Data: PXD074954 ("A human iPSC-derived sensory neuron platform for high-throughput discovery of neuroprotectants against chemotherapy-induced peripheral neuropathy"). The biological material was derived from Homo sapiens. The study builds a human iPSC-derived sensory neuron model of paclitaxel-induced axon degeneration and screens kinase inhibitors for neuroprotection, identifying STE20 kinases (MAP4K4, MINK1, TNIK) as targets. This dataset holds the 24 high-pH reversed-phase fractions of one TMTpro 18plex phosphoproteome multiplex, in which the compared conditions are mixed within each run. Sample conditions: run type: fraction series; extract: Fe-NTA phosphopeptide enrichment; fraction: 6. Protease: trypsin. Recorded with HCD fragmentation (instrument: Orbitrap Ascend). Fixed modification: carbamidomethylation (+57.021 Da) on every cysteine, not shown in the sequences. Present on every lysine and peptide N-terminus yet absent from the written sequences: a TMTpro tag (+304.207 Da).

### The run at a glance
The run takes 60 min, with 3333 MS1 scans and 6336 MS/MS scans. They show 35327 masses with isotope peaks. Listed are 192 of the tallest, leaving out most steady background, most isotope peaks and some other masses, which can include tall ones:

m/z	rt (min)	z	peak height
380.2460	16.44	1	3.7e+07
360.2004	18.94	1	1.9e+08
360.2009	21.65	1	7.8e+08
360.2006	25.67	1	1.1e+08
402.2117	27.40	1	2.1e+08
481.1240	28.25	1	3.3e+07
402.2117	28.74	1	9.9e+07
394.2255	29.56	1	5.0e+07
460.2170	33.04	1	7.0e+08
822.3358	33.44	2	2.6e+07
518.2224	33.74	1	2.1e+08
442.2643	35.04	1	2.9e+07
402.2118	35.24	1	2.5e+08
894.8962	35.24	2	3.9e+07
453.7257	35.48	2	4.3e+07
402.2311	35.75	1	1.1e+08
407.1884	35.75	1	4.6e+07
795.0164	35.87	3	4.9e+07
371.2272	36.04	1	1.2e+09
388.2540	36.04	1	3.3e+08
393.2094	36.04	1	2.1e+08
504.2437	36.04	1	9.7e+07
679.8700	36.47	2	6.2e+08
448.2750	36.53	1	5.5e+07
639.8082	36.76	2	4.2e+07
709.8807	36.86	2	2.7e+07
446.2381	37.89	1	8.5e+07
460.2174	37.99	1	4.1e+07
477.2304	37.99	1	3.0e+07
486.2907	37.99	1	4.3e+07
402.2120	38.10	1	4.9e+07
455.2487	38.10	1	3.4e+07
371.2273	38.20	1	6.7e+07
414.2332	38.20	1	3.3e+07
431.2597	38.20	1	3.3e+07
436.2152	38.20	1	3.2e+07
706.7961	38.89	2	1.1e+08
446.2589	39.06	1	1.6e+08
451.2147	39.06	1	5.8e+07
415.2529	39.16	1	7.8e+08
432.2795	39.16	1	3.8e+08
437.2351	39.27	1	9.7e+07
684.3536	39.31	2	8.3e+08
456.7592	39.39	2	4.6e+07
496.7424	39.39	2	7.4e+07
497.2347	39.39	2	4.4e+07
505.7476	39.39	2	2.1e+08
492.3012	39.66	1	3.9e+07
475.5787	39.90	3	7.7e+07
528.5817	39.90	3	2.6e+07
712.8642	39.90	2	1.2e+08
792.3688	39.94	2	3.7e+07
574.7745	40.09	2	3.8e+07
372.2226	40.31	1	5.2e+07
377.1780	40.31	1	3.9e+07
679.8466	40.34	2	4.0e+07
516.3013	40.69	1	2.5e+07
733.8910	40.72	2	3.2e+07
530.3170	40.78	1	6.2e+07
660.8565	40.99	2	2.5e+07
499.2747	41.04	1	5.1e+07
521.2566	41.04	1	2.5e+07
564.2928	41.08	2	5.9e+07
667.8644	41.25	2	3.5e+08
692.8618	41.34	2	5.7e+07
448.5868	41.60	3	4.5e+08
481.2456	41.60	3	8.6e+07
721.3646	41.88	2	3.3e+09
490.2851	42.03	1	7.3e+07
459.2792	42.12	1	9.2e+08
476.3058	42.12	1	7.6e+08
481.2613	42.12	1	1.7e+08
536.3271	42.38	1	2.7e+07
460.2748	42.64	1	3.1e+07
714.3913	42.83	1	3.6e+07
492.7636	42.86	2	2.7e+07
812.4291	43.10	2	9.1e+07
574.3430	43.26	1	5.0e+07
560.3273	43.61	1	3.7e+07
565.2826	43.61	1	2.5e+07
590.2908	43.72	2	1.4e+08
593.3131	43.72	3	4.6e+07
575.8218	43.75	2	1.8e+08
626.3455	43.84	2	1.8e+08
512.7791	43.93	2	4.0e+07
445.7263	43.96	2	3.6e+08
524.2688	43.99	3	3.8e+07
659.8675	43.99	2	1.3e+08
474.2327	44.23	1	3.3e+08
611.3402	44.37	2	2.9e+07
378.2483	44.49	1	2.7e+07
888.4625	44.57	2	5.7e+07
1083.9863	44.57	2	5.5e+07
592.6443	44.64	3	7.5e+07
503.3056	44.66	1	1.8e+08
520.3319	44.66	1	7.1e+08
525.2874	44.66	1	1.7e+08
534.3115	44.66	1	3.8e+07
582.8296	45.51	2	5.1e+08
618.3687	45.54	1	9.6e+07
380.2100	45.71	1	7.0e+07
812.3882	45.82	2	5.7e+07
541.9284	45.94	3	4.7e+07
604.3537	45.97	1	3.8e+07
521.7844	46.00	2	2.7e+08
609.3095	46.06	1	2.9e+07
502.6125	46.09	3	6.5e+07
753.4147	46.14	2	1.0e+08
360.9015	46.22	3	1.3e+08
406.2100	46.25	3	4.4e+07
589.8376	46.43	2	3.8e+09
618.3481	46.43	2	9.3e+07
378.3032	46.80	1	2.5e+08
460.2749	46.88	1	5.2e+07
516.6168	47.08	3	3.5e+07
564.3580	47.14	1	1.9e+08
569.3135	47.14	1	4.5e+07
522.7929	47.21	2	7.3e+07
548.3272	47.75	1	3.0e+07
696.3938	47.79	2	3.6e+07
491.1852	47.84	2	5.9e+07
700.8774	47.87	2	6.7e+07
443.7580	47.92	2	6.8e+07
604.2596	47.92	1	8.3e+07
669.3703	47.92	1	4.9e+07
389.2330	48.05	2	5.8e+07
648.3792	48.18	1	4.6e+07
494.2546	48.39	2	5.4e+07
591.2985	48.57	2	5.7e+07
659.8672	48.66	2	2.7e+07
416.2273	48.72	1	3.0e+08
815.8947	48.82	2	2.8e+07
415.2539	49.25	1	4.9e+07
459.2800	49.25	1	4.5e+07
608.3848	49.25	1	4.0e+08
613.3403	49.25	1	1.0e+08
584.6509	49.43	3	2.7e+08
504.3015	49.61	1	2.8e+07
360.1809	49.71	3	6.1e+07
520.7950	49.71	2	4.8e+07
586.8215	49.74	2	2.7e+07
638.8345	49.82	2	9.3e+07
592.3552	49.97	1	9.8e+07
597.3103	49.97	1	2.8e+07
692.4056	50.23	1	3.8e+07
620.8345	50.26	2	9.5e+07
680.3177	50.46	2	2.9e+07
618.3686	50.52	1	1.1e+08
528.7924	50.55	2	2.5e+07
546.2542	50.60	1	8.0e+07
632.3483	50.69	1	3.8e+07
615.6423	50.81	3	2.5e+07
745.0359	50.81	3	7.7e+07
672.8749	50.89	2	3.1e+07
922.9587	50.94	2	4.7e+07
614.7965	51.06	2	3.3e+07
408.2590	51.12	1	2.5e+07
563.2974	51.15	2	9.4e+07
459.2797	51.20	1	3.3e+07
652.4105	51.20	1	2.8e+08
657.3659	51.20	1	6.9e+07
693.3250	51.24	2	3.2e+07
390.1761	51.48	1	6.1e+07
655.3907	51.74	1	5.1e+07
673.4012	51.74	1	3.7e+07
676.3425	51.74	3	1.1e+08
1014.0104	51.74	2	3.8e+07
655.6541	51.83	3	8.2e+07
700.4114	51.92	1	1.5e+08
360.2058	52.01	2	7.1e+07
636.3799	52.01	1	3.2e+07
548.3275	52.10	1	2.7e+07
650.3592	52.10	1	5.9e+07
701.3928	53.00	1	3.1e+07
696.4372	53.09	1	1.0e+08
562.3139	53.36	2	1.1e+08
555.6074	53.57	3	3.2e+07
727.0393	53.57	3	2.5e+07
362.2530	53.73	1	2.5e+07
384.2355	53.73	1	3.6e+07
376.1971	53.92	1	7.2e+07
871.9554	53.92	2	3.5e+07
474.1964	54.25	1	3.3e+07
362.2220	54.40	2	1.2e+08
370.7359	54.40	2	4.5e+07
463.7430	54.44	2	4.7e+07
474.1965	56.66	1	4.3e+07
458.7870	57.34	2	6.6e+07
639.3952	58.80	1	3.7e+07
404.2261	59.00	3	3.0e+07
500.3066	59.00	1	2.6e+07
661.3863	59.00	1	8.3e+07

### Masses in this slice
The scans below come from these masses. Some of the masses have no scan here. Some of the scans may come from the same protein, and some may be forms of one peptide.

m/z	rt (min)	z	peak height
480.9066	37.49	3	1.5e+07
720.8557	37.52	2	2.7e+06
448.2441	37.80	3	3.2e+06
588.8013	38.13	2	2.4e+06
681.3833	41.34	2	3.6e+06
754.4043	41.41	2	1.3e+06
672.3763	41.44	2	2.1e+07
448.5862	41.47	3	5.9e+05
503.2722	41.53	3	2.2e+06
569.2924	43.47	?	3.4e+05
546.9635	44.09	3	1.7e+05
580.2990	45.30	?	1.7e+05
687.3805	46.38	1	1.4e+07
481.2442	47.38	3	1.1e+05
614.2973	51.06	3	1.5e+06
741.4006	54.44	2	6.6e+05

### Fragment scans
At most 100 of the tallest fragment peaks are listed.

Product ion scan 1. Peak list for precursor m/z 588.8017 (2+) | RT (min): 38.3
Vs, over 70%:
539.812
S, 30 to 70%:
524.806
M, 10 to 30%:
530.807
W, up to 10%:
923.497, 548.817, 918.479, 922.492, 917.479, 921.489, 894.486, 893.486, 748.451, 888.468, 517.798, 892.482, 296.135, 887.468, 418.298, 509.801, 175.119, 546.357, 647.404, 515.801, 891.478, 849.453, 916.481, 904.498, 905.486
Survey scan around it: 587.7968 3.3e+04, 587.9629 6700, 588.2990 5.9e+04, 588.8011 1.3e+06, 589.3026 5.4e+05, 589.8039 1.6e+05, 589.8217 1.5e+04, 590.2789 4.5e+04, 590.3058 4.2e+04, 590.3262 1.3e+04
First choice: LQTTSS[+79.9663]R
Conf.: about even
Close rivals: LQTTS[+79.9663]SR (about even)
The site of the modification is ambiguous.
Source protein: GRAM domain-containing protein 4 (GRAMD4, Q6IC98)
Assigned peaks (first sequence):
y1: 175.119
b1: 418.298
b2: 546.357
b3: 647.404
b4: 748.451
b6-98: 904.498
precursor-98(2+): 539.812

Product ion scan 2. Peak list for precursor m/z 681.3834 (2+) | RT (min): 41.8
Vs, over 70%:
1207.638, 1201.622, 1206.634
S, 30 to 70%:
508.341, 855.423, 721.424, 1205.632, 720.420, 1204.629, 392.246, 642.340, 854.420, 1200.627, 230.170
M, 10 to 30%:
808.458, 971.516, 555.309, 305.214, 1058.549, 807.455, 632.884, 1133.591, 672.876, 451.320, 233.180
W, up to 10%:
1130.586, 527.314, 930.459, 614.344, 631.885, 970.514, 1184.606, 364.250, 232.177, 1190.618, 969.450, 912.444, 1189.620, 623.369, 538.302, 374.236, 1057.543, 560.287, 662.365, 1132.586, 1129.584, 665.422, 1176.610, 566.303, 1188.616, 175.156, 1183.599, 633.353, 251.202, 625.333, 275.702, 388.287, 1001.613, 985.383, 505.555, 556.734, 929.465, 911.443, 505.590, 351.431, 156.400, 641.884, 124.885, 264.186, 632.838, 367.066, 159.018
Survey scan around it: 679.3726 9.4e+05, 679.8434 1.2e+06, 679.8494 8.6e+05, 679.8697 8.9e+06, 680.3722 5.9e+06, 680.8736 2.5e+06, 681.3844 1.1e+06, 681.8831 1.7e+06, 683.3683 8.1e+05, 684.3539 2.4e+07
First choice: SYSPDGK
Conf.: almost certain
Source protein: Matrin-3 (MATR3, P43243)
Assigned peaks:
y1: 451.320
y2: 508.341
y3: 623.369
y4: 720.420
y5: 807.455
y6: 970.514
b1: 392.246
b2: 555.309
b3: 642.340
b5: 854.420
b6: 911.443
a1: 364.250
a2: 527.314
a3: 614.344
whole tag: 305.214

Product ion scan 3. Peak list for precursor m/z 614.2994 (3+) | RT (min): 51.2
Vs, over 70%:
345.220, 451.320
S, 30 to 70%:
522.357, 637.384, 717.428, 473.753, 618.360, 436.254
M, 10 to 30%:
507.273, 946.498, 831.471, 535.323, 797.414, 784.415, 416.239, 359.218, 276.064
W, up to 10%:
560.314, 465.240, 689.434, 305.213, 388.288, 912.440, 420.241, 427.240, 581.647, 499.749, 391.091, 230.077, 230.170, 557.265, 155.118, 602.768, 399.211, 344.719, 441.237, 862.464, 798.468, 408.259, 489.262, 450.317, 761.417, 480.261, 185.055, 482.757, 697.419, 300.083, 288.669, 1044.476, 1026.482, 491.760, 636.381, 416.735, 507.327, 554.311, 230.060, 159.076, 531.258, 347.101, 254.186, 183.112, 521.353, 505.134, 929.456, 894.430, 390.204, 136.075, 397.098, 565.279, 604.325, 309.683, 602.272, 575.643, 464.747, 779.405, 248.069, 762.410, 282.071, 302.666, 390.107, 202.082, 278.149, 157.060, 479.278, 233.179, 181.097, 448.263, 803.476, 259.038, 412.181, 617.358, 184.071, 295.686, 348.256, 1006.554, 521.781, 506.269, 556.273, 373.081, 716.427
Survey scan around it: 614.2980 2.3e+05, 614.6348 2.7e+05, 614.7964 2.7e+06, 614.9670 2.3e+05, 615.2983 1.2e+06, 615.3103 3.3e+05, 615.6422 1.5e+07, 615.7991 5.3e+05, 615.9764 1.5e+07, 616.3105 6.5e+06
First choice: MVT[+79.9663]VNDCDAK
Conf.: almost certain
Source protein: Sodium- and chloride-dependent GABA transporter 3 (SLC6A11, P48066)
Assigned peaks:
y1: 451.320
y2: 522.357
y3: 637.384
y4: 797.414
y4(2+): 399.211
y5: 912.440
y6: 1026.482
b1: 436.254
b2: 535.323
b5: 929.456
b6: 1044.476
y4-18: 779.405
y4-18(2+): 390.204
y5-18: 894.430
b3-98: 618.360
b4-98: 717.428
b5-98: 831.471
b6-98: 946.498
a1: 408.259
a2: 507.327
internal ND-28: 202.082
internal ND: 230.077
internal DC-28: 248.069
internal DC: 276.064
internal CDA: 347.101
internal NDC: 390.107
internal DCD: 391.091
internal NDCD: 505.134
whole tag: 305.213

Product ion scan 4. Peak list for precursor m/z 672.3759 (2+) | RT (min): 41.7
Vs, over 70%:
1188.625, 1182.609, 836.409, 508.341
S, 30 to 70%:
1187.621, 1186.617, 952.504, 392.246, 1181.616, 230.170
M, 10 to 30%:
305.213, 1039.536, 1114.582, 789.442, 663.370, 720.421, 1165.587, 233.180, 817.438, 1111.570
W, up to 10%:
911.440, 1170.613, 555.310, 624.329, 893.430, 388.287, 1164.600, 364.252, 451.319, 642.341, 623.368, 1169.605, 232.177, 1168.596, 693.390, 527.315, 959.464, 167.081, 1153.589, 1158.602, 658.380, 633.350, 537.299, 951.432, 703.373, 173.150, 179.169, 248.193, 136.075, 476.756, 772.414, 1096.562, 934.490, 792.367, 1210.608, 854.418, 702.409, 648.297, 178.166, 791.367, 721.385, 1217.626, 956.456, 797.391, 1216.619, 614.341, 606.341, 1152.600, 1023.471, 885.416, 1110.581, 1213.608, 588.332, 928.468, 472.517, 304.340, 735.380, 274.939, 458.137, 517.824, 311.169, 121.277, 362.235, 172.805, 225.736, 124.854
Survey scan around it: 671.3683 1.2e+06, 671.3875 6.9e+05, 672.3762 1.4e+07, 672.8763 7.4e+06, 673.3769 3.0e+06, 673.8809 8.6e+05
Against scan 2, this peptide measures about 18.02 Da lighter. Shared peaks include scan 2's b1, b2, y1, y2, y3 and y4. Moved by the same mass: that scan's b3 to 624.329, b5 to 836.409, b6 to 893.430, y5 to 789.442, y6 to 952.504.
First choice: SYS[-18.0106]PDGK
Conf.: highly likely
Source protein: Matrin-3 (MATR3, P43243)
Assigned peaks:
y1: 451.319
y2: 508.341
y3: 623.368
y4: 720.421
y5: 789.442
y6: 952.504
y6(2+): 476.756
b1: 392.246
b2: 555.310
b3: 624.329
b4: 721.385
b5: 836.409
b6: 893.430
y3-17: 606.341
y4-18: 702.409
y5-17: 772.414
y6-18: 934.490
b2-18: 537.299
b4-18: 703.373
a1: 364.252
a2: 527.315
a4: 693.390
precursor-18(2+): 663.370
immonium Y: 136.075
whole tag: 305.213

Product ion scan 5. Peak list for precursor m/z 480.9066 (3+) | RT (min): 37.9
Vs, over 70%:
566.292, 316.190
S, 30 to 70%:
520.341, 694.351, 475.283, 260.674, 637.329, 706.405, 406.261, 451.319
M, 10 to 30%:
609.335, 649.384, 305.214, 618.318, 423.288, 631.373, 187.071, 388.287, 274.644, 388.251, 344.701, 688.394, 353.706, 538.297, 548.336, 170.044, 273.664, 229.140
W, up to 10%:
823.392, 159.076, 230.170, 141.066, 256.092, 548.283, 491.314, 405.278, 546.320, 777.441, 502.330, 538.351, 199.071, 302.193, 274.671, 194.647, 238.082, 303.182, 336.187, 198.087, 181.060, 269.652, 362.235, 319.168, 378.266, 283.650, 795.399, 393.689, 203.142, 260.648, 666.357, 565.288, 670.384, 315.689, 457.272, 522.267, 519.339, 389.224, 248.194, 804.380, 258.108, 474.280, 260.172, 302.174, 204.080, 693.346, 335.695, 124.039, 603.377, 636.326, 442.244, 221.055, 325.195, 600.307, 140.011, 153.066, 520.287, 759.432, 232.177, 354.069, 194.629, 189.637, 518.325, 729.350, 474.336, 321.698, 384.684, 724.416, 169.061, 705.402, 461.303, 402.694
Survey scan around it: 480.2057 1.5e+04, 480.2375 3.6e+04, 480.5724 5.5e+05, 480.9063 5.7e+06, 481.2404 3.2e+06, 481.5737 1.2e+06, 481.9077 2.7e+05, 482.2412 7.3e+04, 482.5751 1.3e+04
First choice: TCAGES[+79.9663]K
Conf.: almost certain
Source protein: Supervillin (SVIL, O95425)
Assigned peaks:
y1: 451.319
y2: 618.318
y4: 804.380
y4(2+): 402.694
b1: 406.261
b2: 566.292
b3: 637.329
b4: 694.351
b5: 823.392
y2-98: 520.341
y2-18: 600.307
y2-98(2+): 260.674
y3-98: 649.384
y3-18: 729.350
y3-98(2+): 325.195
y4-98: 706.405
y4-98(2+): 353.706
y4-18(2+): 393.689
y5-98: 777.441
y5-98(2+): 389.224
b2-18: 548.283
a1: 378.266
a2: 538.297
a3: 609.335
a4: 666.357
a5: 795.399
internal GE-28: 159.076
internal GE-18: 169.061
internal GE: 187.071
internal AGE: 258.108
internal GES[+79.9663]: 354.069
whole tag: 305.214

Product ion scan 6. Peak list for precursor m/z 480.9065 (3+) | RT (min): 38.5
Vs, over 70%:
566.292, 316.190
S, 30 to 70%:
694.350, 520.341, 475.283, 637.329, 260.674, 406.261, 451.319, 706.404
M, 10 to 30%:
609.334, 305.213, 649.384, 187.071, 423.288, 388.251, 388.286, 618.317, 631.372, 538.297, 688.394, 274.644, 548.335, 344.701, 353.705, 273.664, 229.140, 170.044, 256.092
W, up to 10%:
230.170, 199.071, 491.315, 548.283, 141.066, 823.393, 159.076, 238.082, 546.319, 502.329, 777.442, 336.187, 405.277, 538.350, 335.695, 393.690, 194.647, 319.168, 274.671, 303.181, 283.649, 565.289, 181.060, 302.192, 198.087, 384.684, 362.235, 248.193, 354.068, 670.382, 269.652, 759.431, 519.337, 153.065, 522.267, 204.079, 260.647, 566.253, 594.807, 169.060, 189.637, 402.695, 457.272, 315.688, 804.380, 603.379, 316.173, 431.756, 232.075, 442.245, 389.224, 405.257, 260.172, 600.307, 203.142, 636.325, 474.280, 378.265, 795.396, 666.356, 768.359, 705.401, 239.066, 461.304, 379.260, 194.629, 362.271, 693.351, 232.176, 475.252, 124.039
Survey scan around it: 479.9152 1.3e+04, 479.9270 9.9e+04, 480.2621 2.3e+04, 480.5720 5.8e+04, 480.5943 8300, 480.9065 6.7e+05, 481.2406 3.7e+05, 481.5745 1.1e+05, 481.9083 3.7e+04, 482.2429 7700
The same precursor as scan 5. Recurring here: that scan's b2, b3, b4, b5, y1, y2, y4 and y4(2+).
First choice: TCAGES[+79.9663]K
Conf.: almost certain
Source protein: Supervillin (SVIL, O95425)
Assigned peaks:
y1: 451.319
y2: 618.317
y4: 804.380
y4(2+): 402.695
b1: 406.261
b2: 566.292
b3: 637.329
b4: 694.350
b5: 823.393
y2-98: 520.341
y2-18: 600.307
y2-98(2+): 260.674
y3-98: 649.384
y4-98: 706.404
y4-98(2+): 353.705
y4-18(2+): 393.690
y5-98: 777.442
y5-98(2+): 389.224
b2-18: 548.283
a1: 378.265
a2: 538.297
a3: 609.334
a4: 666.356
a5: 795.396
internal GE-28: 159.076
internal GE-18: 169.060
internal GE: 187.071
internal CA-28: 204.079
internal CA: 232.075
internal GES[+79.9663]: 354.068
whole tag: 305.213

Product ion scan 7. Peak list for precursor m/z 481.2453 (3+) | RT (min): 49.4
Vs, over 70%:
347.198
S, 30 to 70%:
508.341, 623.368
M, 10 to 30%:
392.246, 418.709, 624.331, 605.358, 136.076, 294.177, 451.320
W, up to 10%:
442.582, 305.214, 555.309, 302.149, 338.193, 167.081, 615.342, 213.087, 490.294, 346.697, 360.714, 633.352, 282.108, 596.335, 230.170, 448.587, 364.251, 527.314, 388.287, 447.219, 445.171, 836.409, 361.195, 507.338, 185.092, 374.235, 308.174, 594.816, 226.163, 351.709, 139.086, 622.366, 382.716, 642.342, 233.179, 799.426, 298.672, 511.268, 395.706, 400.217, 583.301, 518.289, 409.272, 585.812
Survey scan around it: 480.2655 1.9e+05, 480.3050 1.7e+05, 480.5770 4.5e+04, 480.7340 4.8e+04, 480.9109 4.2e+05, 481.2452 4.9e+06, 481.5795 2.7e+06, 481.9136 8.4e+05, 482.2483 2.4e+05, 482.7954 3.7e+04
Relative to scan 2, the neutral mass is about 79.96 Da heavier. Recurring here: scan 2's b1, b2, y1, y2 and y3.
First choice: SYS[+79.9663]PDGK
Conf.: almost certain
Source protein: Matrin-3 (MATR3, P43243)
Assigned peaks:
y1: 451.320
y1(2+): 226.163
y2: 508.341
y3: 623.368
y4(2+): 360.714
b1: 392.246
b2: 555.309
y3-18: 605.358
y4-18(2+): 351.709
b3-98: 624.331
b5-98: 836.409
a1: 364.251
a2: 527.314
precursor-98(3+): 448.587
internal PD-28: 185.092
internal PD: 213.087
immonium Y: 136.076
whole tag: 305.214

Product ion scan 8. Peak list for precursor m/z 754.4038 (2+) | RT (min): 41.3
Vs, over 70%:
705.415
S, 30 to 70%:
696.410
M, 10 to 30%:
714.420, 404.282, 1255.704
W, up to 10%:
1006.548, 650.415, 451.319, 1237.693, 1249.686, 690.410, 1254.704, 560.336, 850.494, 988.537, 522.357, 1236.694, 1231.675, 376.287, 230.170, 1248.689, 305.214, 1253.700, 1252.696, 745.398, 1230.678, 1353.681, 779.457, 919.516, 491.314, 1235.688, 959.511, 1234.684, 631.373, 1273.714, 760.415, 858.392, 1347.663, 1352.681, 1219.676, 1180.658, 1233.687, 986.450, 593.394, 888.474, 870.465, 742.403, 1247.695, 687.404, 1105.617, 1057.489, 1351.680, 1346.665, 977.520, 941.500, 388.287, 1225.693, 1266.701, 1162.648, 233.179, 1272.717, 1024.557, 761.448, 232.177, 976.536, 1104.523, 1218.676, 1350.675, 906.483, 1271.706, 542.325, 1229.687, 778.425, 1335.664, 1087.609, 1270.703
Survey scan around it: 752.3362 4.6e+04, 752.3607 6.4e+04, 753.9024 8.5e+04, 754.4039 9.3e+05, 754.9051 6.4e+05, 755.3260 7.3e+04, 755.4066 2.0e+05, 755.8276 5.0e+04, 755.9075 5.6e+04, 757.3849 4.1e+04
First choice: VSS[+79.9663]AEGAAK
Conf.: almost certain
Source protein: Non-histone chromosomal protein HMG-14 (HMGN1, P05114)
Assigned peaks:
y1: 451.319
y2: 522.357
y3: 593.394
y4: 650.415
y5: 779.457
y6: 850.494
y8: 1104.523
b1: 404.282
b2: 491.314
b5: 858.392
b7: 986.450
b8: 1057.489
y5-18: 761.448
y7-98: 919.516
y8-98: 1006.548
b3-98: 560.336
b4-98: 631.373
b5-98: 760.415
b7-98: 888.474
b8-98: 959.511
a1: 376.287
precursor-98(2+): 705.415
precursor-18(2+): 745.398
whole tag: 305.214

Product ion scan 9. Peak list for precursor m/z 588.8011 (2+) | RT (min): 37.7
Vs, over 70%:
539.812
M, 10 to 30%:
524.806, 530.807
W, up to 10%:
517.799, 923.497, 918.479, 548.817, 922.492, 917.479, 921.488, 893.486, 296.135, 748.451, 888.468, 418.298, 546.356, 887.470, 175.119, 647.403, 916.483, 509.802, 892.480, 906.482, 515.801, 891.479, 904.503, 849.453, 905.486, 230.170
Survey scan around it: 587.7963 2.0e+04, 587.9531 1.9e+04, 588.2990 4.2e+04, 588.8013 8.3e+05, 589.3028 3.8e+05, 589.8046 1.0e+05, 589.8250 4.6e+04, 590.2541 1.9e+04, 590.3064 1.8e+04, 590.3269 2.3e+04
First choice: LQTTSS[+79.9663]R
Conf.: about even
Close rivals: LQTTS[+79.9663]SR (about even)
The site of the modification is ambiguous.
Source protein: GRAM domain-containing protein 4 (GRAMD4, Q6IC98)
Assigned peaks (first sequence):
y1: 175.119
b1: 418.298
b2: 546.356
b3: 647.403
b4: 748.451
b6-98: 904.503
precursor-98(2+): 539.812

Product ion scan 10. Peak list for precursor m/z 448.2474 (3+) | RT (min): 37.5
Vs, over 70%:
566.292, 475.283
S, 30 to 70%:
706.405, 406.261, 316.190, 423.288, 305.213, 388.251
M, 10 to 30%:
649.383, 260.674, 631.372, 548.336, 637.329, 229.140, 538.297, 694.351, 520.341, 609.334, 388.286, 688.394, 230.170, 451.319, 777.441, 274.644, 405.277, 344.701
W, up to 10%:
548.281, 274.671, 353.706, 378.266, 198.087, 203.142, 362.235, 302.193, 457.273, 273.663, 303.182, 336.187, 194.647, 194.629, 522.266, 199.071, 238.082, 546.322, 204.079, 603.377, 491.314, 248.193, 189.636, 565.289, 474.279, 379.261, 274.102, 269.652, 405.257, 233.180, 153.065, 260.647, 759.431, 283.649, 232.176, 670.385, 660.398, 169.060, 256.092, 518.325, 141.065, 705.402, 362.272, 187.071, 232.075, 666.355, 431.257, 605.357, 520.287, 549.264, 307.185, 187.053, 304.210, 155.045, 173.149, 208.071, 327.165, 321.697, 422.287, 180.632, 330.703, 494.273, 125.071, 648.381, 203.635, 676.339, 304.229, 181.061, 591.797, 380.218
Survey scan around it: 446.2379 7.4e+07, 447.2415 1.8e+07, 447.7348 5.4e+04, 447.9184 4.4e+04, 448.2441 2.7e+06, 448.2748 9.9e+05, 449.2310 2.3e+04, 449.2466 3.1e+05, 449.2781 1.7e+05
Relative to scan 6, this peptide measures about 97.98 Da lighter. Shared peaks include scan 6's b1, b2, b3, b4 and y1. Shifted by that mass, divided by the ion's charge: that scan's y2 to 520.341, y4 to 706.405, y4(2+) to 353.706.
First choice: TCAGES[-18.0106]K
Conf.: highly likely
Source protein: Supervillin (SVIL, O95425)
Assigned peaks:
y1: 451.319
y2: 520.341
y2(2+): 260.674
y3: 649.383
y4: 706.405
y4(2+): 353.706
y5: 777.441
b1: 406.261
b2: 566.292
b3: 637.329
b4: 694.351
y3-18: 631.372
y3-18(2+): 316.190
y4-18: 688.394
y4-18(2+): 344.701
y5-18: 759.431
y5-18(2+): 380.218
b2-18: 548.281
b4-18: 676.339
a1: 378.266
a2: 538.297
a3: 609.334
a4: 666.355
internal GE-18: 169.060
internal ES[-18.0106]-18: 181.061
internal GE: 187.071
internal ES[-18.0106]: 199.071
internal CA-28: 204.079
internal CA: 232.075
internal GES[-18.0106]-18: 238.082
internal GES[-18.0106]: 256.092
whole tag: 305.213

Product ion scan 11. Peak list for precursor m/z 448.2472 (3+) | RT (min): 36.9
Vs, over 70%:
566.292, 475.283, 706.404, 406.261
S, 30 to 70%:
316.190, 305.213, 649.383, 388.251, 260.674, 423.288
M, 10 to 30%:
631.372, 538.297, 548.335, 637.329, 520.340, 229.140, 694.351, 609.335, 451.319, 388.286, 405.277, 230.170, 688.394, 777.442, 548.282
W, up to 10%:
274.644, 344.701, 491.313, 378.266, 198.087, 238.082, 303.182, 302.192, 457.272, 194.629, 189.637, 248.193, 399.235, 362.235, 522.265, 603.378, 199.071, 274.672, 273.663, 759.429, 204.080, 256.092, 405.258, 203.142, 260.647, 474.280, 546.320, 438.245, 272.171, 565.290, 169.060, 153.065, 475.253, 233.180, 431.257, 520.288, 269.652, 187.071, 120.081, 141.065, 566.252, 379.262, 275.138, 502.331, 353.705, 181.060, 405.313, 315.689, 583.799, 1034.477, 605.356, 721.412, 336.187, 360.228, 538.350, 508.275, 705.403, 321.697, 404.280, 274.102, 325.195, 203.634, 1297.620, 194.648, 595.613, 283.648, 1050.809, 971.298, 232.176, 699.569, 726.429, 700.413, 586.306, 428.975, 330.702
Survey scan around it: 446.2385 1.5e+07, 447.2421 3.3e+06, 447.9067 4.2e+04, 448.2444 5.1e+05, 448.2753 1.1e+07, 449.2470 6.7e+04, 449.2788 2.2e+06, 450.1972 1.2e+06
The same precursor as scan 10. The peaks in common include that scan's b4, y1, y2, y2(2+), y3, y4, y4(2+) and y5.
First choice: TCAGES[-18.0106]K
Conf.: highly likely
Source protein: Supervillin (SVIL, O95425)
Assigned peaks:
y1: 451.319
y2: 520.340
y2(2+): 260.674
y3: 649.383
y3(2+): 325.195
y4: 706.404
y4(2+): 353.705
y5: 777.442
b1: 406.261
b2: 566.292
b3: 637.329
b4: 694.351
y2-18: 502.331
y3-18: 631.372
y3-18(2+): 316.190
y4-18: 688.394
y4-18(2+): 344.701
y5-18: 759.429
b2-18: 548.282
a1: 378.266
a2: 538.297
a3: 609.335
internal GE-18: 169.060
internal ES[-18.0106]-18: 181.060
internal GE: 187.071
internal ES[-18.0106]: 199.071
internal GES[-18.0106]-18: 238.082
internal GES[-18.0106]: 256.092
whole tag: 305.213

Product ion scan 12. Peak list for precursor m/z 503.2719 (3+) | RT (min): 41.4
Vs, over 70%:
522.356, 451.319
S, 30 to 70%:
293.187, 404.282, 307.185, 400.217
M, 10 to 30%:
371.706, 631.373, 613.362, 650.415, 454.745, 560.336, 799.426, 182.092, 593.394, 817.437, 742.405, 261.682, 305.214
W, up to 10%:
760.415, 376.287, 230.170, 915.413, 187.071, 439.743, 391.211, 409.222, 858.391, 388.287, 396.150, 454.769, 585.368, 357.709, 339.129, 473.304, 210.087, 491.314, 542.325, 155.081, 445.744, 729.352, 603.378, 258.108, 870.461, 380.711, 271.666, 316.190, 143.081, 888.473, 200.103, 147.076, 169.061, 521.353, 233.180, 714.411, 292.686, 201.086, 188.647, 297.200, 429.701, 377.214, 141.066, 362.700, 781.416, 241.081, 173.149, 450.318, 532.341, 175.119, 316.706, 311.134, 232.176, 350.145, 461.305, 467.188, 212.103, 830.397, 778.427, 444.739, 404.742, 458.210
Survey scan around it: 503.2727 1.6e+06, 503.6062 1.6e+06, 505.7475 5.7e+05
The same neutral mass as scan 8, at another charge and at about the same time. Shared peaks include scan 8's b1, b2, b5, y1, y2, y3 and y4.
First choice: VSS[+79.9663]AEGAAK
Conf.: highly likely
Source protein: Non-histone chromosomal protein HMG-14 (HMGN1, P05114)
Assigned peaks:
y1: 451.319
y2: 522.356
y2(2+): 261.682
y3: 593.394
y3(2+): 297.200
y4: 650.415
b1: 404.282
b2: 491.314
b4: 729.352
b5: 858.391
b6: 915.413
b2-18: 473.304
b3-98: 560.336
b4-98: 631.373
b5-98: 760.415
b6-98: 817.437
b7-98: 888.473
a1: 376.287
a5: 830.397
internal AA: 143.081
internal EG-18: 169.061
internal EG: 187.071
internal GAA: 200.103
internal AE: 201.086
internal AEG: 258.108
whole tag: 305.214

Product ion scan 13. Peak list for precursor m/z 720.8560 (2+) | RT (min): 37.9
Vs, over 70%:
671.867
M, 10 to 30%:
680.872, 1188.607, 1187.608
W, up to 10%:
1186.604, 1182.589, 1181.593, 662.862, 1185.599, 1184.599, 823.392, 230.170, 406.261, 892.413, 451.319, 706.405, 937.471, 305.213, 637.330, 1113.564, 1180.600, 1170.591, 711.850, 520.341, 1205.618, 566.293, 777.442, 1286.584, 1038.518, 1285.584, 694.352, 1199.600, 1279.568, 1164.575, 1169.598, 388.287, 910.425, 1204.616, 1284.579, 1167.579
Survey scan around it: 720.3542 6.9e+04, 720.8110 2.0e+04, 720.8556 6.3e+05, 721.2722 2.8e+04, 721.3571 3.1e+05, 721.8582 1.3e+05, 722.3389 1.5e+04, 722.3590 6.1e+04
Same neutral mass as scan 6, at another charge. Shared peaks include that scan's b1, b2, b3, b4, b5 and y1.
First choice: TCAGES[+79.9663]K
Conf.: almost certain
Source protein: Supervillin (SVIL, O95425)
Assigned peaks:
y1: 451.319
b1: 406.261
b2: 566.293
b3: 637.330
b4: 694.352
b5: 823.392
y2-98: 520.341
y4-98: 706.405
y5-98: 777.442
y6-98: 937.471
b6-98: 892.413
precursor-98(2+): 671.867
precursor-18(2+): 711.850
whole tag: 305.213

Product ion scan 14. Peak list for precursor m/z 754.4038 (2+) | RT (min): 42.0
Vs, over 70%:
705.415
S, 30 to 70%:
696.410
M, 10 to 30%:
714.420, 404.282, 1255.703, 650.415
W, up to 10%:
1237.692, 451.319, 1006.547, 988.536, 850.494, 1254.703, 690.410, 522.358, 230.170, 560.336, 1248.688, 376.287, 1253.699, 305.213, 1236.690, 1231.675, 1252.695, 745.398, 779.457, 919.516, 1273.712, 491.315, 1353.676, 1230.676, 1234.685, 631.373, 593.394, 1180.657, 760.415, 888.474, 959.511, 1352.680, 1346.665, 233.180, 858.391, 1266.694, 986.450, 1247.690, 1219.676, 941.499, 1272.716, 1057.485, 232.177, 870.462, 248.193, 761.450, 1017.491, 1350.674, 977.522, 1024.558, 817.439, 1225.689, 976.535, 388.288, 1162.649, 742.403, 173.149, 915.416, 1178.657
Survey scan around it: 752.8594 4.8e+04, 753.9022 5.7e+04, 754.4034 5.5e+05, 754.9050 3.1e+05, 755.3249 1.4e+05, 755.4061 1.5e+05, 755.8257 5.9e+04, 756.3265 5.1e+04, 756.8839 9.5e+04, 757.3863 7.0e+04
The same precursor as scan 8. The peaks in common include that scan's b7, b8, y1, y2, y3, y4, y5 and y6.
First choice: VSS[+79.9663]AEGAAK
Conf.: almost certain
Source protein: Non-histone chromosomal protein HMG-14 (HMGN1, P05114)
Assigned peaks:
y1: 451.319
y2: 522.358
y3: 593.394
y4: 650.415
y5: 779.457
y6: 850.494
y7: 1017.491
b1: 404.282
b2: 491.315
b5: 858.391
b6: 915.416
b7: 986.450
b8: 1057.485
y5-18: 761.450
y7-98: 919.516
y8-98: 1006.547
b3-98: 560.336
b4-98: 631.373
b5-98: 760.415
b6-98: 817.439
b7-98: 888.474
b8-98: 959.511
a1: 376.287
precursor-98(2+): 705.415
precursor-18(2+): 745.398
whole tag: 305.213

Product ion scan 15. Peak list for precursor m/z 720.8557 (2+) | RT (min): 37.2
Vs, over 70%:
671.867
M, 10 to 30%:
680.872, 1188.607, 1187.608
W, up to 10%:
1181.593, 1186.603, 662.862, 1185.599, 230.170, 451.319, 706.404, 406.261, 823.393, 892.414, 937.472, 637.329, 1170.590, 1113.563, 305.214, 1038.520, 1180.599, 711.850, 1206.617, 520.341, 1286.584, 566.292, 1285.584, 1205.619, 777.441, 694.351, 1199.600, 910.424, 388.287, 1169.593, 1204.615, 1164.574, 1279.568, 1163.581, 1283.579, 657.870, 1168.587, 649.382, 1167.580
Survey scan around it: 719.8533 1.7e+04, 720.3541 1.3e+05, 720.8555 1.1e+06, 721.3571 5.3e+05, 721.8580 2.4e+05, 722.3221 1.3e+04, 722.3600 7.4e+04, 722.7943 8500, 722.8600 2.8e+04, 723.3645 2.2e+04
The same precursor as scan 13. Recurring here: that scan's b1, b2, b3, b4, b5 and y1.
First choice: TCAGES[+79.9663]K
Conf.: almost certain
Source protein: Supervillin (SVIL, O95425)
Assigned peaks:
y1: 451.319
b1: 406.261
b2: 566.292
b3: 637.329
b4: 694.351
b5: 823.393
y2-98: 520.341
y3-98: 649.382
y4-98: 706.404
y5-98: 777.441
y6-98: 937.472
b6-98: 892.414
precursor-98(2+): 671.867
precursor-18(2+): 711.850
whole tag: 305.214

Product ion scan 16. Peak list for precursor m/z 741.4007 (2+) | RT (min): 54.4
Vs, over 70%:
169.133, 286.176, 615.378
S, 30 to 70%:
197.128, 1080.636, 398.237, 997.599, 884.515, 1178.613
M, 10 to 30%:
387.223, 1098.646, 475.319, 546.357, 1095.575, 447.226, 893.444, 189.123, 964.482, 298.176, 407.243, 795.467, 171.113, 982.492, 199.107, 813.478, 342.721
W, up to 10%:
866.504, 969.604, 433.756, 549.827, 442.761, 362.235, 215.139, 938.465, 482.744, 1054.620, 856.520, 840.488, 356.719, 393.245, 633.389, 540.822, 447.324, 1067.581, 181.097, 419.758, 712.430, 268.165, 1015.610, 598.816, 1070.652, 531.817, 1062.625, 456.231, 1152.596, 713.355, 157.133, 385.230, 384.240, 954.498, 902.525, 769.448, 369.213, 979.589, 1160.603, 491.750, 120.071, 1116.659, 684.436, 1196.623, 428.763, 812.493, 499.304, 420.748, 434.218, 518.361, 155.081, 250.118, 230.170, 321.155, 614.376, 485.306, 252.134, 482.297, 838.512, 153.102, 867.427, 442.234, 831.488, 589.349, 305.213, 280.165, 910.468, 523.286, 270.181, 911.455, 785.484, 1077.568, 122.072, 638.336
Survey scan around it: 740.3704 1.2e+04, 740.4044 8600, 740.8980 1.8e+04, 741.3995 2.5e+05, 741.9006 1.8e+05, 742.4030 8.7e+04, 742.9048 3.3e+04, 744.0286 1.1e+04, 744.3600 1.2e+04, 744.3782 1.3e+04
First choice: GLAS[+79.9663]PTAITPVA
Conf.: almost certain
Source protein: Supervillin (SVIL, O95425)
Assigned peaks:
y2: 189.123
y3: 286.176
y4: 387.223
y8: 769.448
b1: 362.235
b2: 475.319
b3: 546.357
b4: 713.355
b6: 911.455
b7: 982.492
b8: 1095.575
b9: 1196.623
y2-18: 171.113
y3-18: 268.165
y4-18: 369.213
y5-18: 482.297
b4-98: 615.378
b5-98: 712.430
b6-98: 813.478
b6-18: 893.444
b7-98: 884.515
b7-18: 964.482
b8-98: 997.599
b8-18: 1077.568
b9-98: 1098.646
b9-18: 1178.613
a2: 447.324
a3: 518.361
a7: 954.498
a8: 1067.581
internal PV-28: 169.133
internal PT-18: 181.097
internal PV: 197.128
internal PT: 199.107
internal IT: 215.139
internal TPV-18: 280.165
internal TPV: 298.176
whole tag: 305.213

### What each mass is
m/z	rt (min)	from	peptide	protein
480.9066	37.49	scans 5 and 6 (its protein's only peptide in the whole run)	TCAGES[+79.9663]K	SVIL (rests on one peptide)
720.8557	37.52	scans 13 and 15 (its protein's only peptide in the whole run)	TCAGES[+79.9663]K	SVIL (rests on one peptide)
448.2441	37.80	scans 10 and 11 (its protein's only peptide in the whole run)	TCAGES[-18.0106]K	SVIL (rests on one peptide)
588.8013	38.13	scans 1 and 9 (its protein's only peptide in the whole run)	LQTTSS[+79.9663]R (site uncertain)	GRAMD4 (rests on one peptide)
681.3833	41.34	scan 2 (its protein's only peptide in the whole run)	SYSPDGK	MATR3 (rests on one peptide)
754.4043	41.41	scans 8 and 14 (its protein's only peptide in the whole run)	VSS[+79.9663]AEGAAK	HMGN1 (rests on one peptide)
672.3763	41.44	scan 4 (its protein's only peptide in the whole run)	SYS[-18.0106]PDGK	MATR3 (rests on one peptide)
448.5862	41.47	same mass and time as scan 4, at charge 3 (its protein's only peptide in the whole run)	SYS[-18.0106]PDGK	MATR3 (rests on one peptide)
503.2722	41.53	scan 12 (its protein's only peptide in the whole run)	VSS[+79.9663]AEGAAK	HMGN1 (rests on one peptide)
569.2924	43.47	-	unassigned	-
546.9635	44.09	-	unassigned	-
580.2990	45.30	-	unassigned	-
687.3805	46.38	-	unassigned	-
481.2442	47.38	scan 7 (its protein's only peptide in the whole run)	SYS[+79.9663]PDGK	MATR3 (rests on one peptide)
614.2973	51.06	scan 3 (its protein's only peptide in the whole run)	MVT[+79.9663]VNDCDAK	SLC6A11 (rests on one peptide)
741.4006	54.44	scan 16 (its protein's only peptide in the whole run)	GLAS[+79.9663]PTAITPVA	SVIL (rests on one peptide)

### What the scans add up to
- Scans 5, 6, 10, 11, 13, 15 and 16: 2 peptides of Supervillin (SVIL, O95425). These scans cover residues 177-183 and 1222-1233 of its 2214 residues.